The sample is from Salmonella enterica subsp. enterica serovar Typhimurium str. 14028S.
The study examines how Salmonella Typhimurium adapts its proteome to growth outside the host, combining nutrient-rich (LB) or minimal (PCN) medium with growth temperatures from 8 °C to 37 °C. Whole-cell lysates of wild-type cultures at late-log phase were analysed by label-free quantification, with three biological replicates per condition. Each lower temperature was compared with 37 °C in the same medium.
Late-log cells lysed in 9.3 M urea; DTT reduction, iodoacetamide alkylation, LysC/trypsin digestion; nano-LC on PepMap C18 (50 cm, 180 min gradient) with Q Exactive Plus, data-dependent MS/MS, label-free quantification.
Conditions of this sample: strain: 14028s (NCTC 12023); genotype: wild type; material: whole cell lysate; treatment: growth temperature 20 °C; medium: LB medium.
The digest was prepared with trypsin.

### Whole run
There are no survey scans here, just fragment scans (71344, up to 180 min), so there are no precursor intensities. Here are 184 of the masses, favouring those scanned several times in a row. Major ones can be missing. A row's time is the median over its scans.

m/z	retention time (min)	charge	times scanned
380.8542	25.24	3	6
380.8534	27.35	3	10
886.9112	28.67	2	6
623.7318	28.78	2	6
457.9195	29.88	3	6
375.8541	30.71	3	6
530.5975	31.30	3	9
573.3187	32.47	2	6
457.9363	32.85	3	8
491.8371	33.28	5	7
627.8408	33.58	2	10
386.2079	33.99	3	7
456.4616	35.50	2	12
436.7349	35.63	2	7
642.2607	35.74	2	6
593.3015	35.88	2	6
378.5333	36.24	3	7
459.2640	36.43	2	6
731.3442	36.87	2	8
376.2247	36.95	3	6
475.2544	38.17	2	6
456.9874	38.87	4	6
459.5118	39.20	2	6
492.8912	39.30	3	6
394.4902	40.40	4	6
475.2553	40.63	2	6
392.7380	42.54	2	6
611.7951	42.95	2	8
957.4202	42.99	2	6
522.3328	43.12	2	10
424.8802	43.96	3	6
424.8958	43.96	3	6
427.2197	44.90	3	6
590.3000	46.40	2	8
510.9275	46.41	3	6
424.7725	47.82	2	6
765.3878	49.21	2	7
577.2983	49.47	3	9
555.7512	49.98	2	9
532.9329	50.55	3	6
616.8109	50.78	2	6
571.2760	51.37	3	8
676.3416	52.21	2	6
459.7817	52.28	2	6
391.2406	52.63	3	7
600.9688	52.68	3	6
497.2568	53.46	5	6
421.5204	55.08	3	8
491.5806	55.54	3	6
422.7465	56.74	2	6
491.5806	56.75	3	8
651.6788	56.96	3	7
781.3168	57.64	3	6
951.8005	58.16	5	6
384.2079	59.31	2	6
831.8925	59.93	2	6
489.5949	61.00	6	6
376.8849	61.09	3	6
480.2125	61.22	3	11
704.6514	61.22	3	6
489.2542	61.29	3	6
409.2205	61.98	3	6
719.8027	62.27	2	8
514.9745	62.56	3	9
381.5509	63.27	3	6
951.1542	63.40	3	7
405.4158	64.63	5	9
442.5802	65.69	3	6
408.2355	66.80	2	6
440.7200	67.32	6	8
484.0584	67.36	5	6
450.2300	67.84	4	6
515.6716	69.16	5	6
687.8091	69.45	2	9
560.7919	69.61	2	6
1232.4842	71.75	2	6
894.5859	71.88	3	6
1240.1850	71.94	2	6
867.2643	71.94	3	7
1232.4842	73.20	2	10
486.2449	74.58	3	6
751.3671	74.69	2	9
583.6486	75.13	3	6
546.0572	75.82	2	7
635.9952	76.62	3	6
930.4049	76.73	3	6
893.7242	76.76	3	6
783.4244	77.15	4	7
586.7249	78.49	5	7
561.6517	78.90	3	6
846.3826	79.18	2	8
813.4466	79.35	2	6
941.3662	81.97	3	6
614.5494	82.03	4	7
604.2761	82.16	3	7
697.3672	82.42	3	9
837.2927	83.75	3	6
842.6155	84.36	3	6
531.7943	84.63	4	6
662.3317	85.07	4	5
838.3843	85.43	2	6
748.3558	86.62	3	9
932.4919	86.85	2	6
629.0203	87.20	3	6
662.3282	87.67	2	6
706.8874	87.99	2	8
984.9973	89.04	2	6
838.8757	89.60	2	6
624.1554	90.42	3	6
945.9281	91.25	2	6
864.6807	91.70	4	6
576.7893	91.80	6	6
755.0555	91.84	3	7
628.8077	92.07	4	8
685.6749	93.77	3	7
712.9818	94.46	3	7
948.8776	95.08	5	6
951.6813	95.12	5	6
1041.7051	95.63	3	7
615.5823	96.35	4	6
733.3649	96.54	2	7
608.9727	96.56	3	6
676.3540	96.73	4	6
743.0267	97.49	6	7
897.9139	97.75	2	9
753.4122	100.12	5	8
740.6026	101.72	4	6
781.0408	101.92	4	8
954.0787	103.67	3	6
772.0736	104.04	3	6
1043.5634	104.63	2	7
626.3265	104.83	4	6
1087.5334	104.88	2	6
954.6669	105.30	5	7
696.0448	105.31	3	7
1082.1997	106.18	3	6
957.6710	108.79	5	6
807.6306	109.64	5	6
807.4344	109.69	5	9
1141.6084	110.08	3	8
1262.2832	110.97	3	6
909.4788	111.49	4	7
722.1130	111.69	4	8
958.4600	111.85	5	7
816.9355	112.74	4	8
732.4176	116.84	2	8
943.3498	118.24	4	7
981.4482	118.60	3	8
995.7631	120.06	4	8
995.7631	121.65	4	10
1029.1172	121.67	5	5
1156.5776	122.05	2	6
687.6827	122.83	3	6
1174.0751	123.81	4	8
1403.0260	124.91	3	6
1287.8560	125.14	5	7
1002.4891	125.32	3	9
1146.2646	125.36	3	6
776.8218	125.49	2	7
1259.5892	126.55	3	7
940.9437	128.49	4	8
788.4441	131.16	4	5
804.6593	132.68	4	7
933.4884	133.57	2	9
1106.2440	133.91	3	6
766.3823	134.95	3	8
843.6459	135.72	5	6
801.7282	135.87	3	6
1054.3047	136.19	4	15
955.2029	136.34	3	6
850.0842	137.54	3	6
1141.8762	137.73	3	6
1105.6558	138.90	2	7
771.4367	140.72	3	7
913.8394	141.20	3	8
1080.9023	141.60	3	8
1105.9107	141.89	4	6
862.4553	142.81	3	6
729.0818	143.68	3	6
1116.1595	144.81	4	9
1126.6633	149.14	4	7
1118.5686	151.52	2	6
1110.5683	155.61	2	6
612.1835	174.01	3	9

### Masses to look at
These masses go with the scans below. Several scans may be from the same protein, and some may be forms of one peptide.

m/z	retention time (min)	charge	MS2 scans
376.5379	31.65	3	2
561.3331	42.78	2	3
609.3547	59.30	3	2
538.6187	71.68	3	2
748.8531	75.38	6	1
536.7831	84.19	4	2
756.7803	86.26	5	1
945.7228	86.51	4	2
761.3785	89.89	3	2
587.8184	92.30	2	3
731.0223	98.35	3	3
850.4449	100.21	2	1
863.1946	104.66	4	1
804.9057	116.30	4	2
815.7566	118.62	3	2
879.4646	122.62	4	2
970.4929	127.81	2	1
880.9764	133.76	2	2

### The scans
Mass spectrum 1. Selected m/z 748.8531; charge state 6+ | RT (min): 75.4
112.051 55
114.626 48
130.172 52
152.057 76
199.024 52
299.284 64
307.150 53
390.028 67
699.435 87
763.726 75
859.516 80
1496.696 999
Fragment assignments:
1496.696,b14
Proposed sequence: ATDPNGIVENEVC(+57.02)PVFAARATSGLQVNSEEVMDYQWSEFK
Posterior probability: 0.60

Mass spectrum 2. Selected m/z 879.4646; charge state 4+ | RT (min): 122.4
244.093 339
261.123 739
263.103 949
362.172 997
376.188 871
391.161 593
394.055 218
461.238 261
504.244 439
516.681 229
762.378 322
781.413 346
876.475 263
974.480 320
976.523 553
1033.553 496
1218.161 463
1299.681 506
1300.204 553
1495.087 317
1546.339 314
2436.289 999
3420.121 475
Fragment assignments:
976.523,y17++
1218.161,y21++
1299.681,y22++
263.103,b2
362.172,b3
461.238,b4
Proposed sequence: DFVVLTGNAYLEQLDSNITGDKITYLVKEQK
Posterior probability: 0.60

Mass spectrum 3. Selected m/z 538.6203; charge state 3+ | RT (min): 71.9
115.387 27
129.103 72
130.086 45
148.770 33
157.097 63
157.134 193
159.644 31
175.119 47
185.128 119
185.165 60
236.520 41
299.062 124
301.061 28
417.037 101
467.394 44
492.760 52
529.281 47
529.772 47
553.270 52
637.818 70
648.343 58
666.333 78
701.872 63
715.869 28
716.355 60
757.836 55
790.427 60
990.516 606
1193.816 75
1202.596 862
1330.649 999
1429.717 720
Fragment assignments:
175.119,y1
990.516,y9
553.270,y10++
1202.596,y11
1330.649,y13
1429.717,y14
185.128,b2
157.134,a2
129.103,internal-VG-CO
157.097,internal-VG
Proposed sequence: ALVGAPDGSVMVRGER
Posterior probability: 0.90

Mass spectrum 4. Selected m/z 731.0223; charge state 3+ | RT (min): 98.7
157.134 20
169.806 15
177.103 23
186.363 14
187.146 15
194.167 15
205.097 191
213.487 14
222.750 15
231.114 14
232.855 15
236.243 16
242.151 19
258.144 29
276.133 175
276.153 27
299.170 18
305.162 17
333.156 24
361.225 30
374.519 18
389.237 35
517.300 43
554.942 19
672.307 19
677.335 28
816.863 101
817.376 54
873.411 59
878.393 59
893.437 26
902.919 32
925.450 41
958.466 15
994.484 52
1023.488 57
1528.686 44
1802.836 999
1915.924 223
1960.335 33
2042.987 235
Fragment assignments:
276.153,y2
389.237,y3
517.300,y5
677.335,y6
925.450,y8
816.863,y14++
873.411,y15++
205.097,b2
276.133,b3
1802.836,b17
1915.924,b18
958.466,b18++
258.144,y2-H2O
177.103,a2
242.151,internal-GAI
299.170,internal-GAIG
Proposed sequence: FGAIGIGSREYDTFC(+57.02)GAIEK
Posterior probability: 0.90

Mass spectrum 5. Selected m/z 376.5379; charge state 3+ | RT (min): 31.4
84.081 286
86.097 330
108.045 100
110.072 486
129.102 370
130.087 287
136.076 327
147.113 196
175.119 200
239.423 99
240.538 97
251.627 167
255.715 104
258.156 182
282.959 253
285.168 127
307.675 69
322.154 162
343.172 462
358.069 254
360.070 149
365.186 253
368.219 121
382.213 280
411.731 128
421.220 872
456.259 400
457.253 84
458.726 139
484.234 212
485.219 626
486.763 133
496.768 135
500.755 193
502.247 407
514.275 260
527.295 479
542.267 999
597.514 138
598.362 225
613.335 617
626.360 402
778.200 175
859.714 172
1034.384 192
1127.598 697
Fragment assignments:
147.113,y1
365.186,y3
502.247,y4
251.627,y4++
343.172,b3
456.259,b4
527.295,b5
626.360,b6
382.213,b7++
129.102,y1-H2O
130.087,y1-NH3
484.234,y4-H2O
485.219,y4-NH3
1127.598,precursor
84.081,imm. K-NH3
86.097,imm. L/I
110.072,imm. H
Proposed sequence: RADIAVHSMK
Posterior probability: 0.99

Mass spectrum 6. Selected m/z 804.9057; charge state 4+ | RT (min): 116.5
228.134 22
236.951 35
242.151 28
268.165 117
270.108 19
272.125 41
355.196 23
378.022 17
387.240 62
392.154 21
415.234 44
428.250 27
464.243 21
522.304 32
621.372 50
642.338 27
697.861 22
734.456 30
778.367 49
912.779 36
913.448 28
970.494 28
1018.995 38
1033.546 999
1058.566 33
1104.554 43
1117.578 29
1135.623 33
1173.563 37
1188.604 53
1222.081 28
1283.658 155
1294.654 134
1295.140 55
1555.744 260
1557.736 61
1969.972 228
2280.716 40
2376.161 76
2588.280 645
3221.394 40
Fragment assignments:
1033.546,y9
2376.161,y21
1188.604,y21++
2588.280,y23
1294.654,y23++
970.494,b18++
464.243,b5-H2O
228.134,internal-GLG
268.165,internal-PVA
270.108,internal-PDG
415.234,internal-PVAF
Proposed sequence: DVPVAFPDGLGLVTIC(+57.02)EREDPRDAFVSNK
Posterior probability: 0.60

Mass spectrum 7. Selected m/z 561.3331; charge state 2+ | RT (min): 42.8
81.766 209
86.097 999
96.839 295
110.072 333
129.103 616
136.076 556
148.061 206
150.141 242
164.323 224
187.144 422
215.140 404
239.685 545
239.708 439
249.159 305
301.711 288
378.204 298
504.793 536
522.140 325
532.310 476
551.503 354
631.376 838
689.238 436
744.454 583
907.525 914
Fragment assignments:
532.310,y4
631.376,y5
744.454,y6
907.525,y7
504.793,y8++
215.140,b2
378.204,b3
129.103,y1-H2O
187.144,a2
86.097,imm. L/I
136.076,imm. Y
Proposed sequence: ITYLVKEQK
Posterior probability: 0.99

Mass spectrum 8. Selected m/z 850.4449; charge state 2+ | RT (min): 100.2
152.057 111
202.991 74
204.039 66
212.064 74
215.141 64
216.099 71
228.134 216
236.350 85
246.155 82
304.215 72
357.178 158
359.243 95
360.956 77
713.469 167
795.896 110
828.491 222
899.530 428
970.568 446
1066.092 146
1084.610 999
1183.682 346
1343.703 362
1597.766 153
Fragment assignments:
246.155,y2
359.243,y3
713.469,y6
828.491,y7
899.530,y8
970.568,y9
1084.610,y10
1183.682,y11
1343.703,y12
228.134,b2
357.178,b3
Proposed sequence: INEC(+57.02)VNAADLQLLAR
Posterior probability: 0.99

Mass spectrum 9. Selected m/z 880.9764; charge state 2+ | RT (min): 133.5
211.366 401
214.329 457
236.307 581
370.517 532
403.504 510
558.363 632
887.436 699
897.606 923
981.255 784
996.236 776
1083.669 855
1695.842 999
Fragment assignments:
558.363,y6
897.606,y9
1083.669,y11
Proposed sequence: LDNGDYDAIILAVAGLK
Posterior probability: 0.60

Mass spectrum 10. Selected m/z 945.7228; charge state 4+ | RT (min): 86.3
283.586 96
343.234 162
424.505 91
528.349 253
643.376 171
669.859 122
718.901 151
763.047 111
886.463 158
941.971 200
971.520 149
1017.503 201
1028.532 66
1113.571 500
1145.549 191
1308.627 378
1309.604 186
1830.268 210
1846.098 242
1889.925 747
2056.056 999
Fragment assignments:
343.234,y3
528.349,y5
643.376,y6
886.463,y8
1017.503,y9
1145.549,y10
1308.627,y11
718.901,b14++
971.520,b19++
2056.056,b20
1028.532,b20++
Proposed sequence: VVVTRPGGEQGKEVIDGYGNPATFYQMQDN(+0.98)GKPVK
Posterior probability: 0.85

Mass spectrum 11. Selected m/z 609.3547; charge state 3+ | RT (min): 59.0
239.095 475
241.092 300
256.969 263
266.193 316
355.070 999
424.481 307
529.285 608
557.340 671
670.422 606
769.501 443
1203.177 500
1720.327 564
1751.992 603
Fragment assignments:
529.285,y9++
557.340,b5
670.422,b6
769.501,b7
Proposed sequence: RVTTVLVPSQLQDKNK
Posterior probability: 0.60

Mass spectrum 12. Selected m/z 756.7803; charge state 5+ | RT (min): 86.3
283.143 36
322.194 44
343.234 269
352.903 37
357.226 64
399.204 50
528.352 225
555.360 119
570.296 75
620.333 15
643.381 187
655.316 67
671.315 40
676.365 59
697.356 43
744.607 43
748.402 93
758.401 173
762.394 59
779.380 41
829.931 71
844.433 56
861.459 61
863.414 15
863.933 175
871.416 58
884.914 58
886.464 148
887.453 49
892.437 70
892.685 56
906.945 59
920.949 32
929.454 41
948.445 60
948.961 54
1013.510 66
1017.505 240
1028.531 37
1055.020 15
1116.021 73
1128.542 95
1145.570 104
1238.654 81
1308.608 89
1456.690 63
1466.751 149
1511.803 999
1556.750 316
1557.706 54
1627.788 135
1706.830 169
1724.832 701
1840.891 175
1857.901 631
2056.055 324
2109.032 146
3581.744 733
Same neutral mass as scan 10, in a different charge state and at about the same time. Shared peaks include that scan's b20++, y3, y5, y6, y8, y9, y10 and y11.
Fragment assignments:
343.234,y3
528.352,y5
643.381,y6
322.194,y6++
758.401,y7
886.464,y8
1017.505,y9
1145.570,y10
1308.608,y11
1556.750,y13
1627.788,y14
1724.832,y15
948.445,y17++
1116.021,y20++
3581.744,y33
1840.891,y34++
555.360,b5
861.459,b17++
2056.055,b20
1028.531,b20++
1128.542,y10-NH3
1706.830,y15-H2O
283.143,internal-NPA
357.226,internal-VTR
Proposed sequence: VVVTRPGGEQGKEVIDGYGNPATFYQMQDN(+0.98)GKPVK
Posterior probability: 0.98

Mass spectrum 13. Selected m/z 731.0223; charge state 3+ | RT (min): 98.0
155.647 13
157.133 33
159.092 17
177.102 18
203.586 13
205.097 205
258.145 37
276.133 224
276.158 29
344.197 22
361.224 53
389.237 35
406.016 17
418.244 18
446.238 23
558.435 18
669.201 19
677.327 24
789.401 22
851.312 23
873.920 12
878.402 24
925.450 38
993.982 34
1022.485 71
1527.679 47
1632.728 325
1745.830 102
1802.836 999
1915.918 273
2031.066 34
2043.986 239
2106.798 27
The same precursor as scan 4. Shared peaks include scan 4's b2, b3, b17, b18, y2, y3, y6 and y8.
Fragment assignments:
276.158,y2
389.237,y3
677.327,y6
925.450,y8
1632.728,y14
1745.830,y15
993.982,y18++
2043.986,y19
1022.485,y19++
205.097,b2
276.133,b3
446.238,b5
1802.836,b17
1915.918,b18
258.145,y2-H2O
177.102,a2
418.244,a5
Proposed sequence: FGAIGIGSREYDTFC(+57.02)GAIEK
Posterior probability: 0.90

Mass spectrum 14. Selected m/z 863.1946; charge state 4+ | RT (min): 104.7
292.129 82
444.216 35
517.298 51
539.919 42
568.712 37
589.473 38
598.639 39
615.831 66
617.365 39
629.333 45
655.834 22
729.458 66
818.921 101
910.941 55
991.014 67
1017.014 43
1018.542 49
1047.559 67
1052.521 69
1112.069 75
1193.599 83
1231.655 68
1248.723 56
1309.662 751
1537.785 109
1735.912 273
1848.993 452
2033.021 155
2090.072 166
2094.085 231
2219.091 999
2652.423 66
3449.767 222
Fragment assignments:
517.298,y5
729.458,y7
615.831,y12++
910.941,b15++
2033.021,b17
1017.014,b17++
2090.072,b18
2219.091,b19
Proposed sequence: VVEALMARNERLDYC(+57.02)LVGEPSSTEIVGDVVK via the M+1 peak
Posterior probability: 0.60

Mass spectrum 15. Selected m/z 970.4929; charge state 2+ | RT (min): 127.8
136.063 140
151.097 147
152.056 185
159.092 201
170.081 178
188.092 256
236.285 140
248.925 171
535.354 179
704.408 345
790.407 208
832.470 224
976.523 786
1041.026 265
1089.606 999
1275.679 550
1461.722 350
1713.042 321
Fragment assignments:
704.408,y6
832.470,y7
976.523,y9
1089.606,y10
1275.679,y11
159.092,imm. W
Proposed sequence: YTVDWWLSGQPFLTAR
Posterior probability: 0.90

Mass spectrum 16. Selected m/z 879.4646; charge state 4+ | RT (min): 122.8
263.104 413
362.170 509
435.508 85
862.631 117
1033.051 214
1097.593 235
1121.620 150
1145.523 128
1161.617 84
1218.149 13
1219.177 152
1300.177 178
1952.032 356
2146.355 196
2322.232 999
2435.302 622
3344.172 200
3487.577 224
Fragment assignments:
1952.032,y17
1033.051,y18++
2322.232,y20
1161.617,y20++
2435.302,y21
1218.149,y21++
263.104,b2
362.170,b3
Proposed sequence: DFVVLTGNAYLEQLDSNITGDKITYLVKEQK
Posterior probability: 0.60

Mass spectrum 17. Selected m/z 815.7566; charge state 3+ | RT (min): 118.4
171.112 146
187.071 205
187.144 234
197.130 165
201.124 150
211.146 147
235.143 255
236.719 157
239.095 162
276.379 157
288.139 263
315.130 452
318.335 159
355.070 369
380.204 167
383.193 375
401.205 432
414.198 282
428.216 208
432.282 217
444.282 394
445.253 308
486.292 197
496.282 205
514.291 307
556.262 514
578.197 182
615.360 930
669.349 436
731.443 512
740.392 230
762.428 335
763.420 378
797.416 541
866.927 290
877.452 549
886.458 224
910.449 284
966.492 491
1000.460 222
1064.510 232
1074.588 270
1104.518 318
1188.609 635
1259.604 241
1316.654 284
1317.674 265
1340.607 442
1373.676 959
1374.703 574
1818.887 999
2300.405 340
Fragment assignments:
797.416,y7
1188.609,y10
1316.654,y12
1373.676,y13
1818.887,y18
966.492,y19++
187.071,b2
401.205,b4
514.291,b5
383.193,b4-H2O
496.282,b5-H2O
486.292,a5
Proposed sequence: ADITLISGSTLGGAEYVAEHLAEK
Posterior probability: 0.90
Probably co-isolated: GEQVVNIGSQDMNDEVWLTLAK (3+, m/z 816.07): b3 315.130, b4 414.198, y4 432.282, y6 731.443, b7 740.392, y9 1074.588

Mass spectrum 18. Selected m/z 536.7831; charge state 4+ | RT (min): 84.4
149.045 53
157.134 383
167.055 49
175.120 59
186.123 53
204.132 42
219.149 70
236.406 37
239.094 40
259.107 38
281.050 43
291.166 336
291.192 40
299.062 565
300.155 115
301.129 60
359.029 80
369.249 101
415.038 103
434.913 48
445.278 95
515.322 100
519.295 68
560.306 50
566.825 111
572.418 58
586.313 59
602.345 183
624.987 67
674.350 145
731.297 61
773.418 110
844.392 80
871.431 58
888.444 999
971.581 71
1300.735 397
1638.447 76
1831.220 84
Fragment assignments:
175.120,y1
566.825,y11++
602.345,y12++
1300.735,y13
586.313,y17+++
301.129,b2
731.297,b6
844.392,b7
971.581,y9-NH3
Proposed sequence: YHSLDDLPAGSIVGTSSLRR
Posterior probability: 0.90

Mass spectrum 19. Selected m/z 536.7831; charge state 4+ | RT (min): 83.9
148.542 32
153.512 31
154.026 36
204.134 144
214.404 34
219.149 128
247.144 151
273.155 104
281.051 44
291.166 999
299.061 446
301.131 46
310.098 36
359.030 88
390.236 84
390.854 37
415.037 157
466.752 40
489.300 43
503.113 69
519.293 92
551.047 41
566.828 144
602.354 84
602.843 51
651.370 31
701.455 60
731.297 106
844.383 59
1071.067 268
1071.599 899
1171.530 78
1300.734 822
The same precursor as scan 18. Recurring here: scan 18's b2, b6, b7, y11++, y12++ and y13.
Fragment assignments:
566.828,y11++
602.354,y12++
1300.734,y13
301.131,b2
731.297,b6
844.383,b7
Proposed sequence: YHSLDDLPAGSIVGTSSLRR
Posterior probability: 0.90

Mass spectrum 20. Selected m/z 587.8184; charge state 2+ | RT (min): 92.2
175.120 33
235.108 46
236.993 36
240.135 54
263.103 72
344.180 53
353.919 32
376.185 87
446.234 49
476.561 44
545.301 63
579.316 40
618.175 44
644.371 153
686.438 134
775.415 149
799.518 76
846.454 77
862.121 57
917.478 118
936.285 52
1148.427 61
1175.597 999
Fragment assignments:
175.120,y1
446.234,y4
545.301,y5
644.371,y6
775.415,y7
846.454,y8
917.478,y9
240.135,b3-H2O
Proposed sequence: GSLAAMVVAAER
Posterior probability: 0.99

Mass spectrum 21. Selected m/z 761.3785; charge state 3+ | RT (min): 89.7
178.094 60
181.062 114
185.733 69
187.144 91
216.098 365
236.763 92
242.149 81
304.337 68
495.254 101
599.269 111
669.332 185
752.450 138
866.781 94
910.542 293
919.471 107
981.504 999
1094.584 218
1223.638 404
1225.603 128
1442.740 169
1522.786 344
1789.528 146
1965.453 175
Fragment assignments:
669.332,y5
981.504,y8
1094.584,y9
1223.638,y10
216.098,b2
Proposed sequence: SQETGNTEIVELPSKPDFYK
Posterior probability: 0.90

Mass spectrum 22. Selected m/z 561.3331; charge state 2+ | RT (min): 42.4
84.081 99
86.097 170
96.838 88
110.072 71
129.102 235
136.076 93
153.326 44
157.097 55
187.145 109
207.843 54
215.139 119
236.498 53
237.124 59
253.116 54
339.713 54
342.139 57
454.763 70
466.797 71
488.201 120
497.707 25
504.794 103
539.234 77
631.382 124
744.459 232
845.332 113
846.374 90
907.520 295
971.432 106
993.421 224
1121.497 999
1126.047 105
Same precursor as scan 7 and at about the same time. The peaks in common include scan 7's b2, y5, y6, y7 and y8++.
Fragment assignments:
631.382,y5
744.459,y6
907.520,y7
504.794,y8++
215.139,b2
129.102,y1-H2O
187.145,a2
84.081,imm. K-NH3
86.097,imm. L/I
136.076,imm. Y
Proposed sequence: ITYLVKEQK
Posterior probability: 0.99

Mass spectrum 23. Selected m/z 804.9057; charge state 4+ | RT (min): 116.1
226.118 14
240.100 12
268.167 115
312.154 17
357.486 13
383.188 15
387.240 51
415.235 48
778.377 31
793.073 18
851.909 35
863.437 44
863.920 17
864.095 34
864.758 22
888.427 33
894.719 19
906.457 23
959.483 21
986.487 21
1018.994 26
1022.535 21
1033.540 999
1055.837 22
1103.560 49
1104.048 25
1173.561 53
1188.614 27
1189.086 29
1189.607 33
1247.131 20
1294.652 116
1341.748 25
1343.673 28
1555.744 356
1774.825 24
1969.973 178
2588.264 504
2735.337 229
Fragment assignments:
1033.540,y9
1103.560,y19++
1188.614,y21++
2588.264,y23
1294.652,y23++
863.437,y23+++
2735.337,y24
312.154,b3
268.167,internal-PVA
415.235,internal-PVAF
Proposed sequence: DVPVAFPDGLGLVTIC(+57.02)EREDPRDAFVSNK
Posterior probability: 0.60

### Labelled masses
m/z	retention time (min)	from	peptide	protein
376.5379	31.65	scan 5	RADIAVHSMK	hemC
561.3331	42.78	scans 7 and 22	ITYLVKEQK	yhbN
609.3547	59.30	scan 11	RVTTVLVPSQLQDKNK (uncertain)	yhbN, if the peptide is right
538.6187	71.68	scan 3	ALVGAPDGSVMVRGER	hemC
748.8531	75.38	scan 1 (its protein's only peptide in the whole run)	ATDPNGIVENEVC(+57.02)PVFAARATSGLQVNSEEVMDYQWSEFK (uncertain)	idi, if the peptide is right (rests on one peptide)
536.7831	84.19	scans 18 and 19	YHSLDDLPAGSIVGTSSLRR	hemC
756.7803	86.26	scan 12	VVVTRPGGEQGKEVIDGYGNPATFYQMQDN(+0.98)GKPVK	yhbN
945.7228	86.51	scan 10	VVVTRPGGEQGKEVIDGYGNPATFYQMQDN(+0.98)GKPVK	yhbN
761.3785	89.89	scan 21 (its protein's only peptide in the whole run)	SQETGNTEIVELPSKPDFYK	iolG (rests on one peptide)
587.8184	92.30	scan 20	GSLAAMVVAAER	dapE
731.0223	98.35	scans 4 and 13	FGAIGIGSREYDTFC(+57.02)GAIEK	mioC
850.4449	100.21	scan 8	INEC(+57.02)VNAADLQLLAR	dapE
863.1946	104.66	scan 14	VVEALMARNERLDYC(+57.02)LVGEPSSTEIVGDVVK via the M+1 peak (uncertain)	dapE, if the peptide is right
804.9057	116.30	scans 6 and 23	DVPVAFPDGLGLVTIC(+57.02)EREDPRDAFVSNK (uncertain)	hemC, if the peptide is right
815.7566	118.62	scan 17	ADITLISGSTLGGAEYVAEHLAEK	mioC
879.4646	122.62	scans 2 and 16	DFVVLTGNAYLEQLDSNITGDKITYLVKEQK (uncertain)	yhbN, if the peptide is right
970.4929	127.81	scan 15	YTVDWWLSGQPFLTAR	dapE
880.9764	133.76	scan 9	LDNGDYDAIILAVAGLK (uncertain)	hemC, if the peptide is right

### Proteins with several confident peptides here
- Scans 3, 5, 18 and 19: 3 peptides of Porphobilinogen deaminase (hemC, P0A1Q8). These scans cover residues 74-83, 113-132 and 261-276 of its 313 residues. Scans 6, 9 and 23 may belong here too.
- Scans 4, 13 and 17: 2 peptides of Flavodoxin (mioC, A0A0F6B946). These scans cover residues 2-25 and 85-104 of its 147 residues.
- Scans 7, 10, 12 and 22: 2 peptides of Lipopolysaccharide export system protein LptA (yhbN, A0A0F6B7A5). These scans cover residues 72-106 and 141-149 of its 184 residues. Scans 2, 11 and 16 may belong here too.
- Scans 8, 15 and 20: 3 peptides of Succinyl-diaminopimelate desuccinylase (dapE, Q8ZN75). These scans cover residues 102-113, 282-297 and 350-364 of its 375 residues. Scan 14 may belong here too.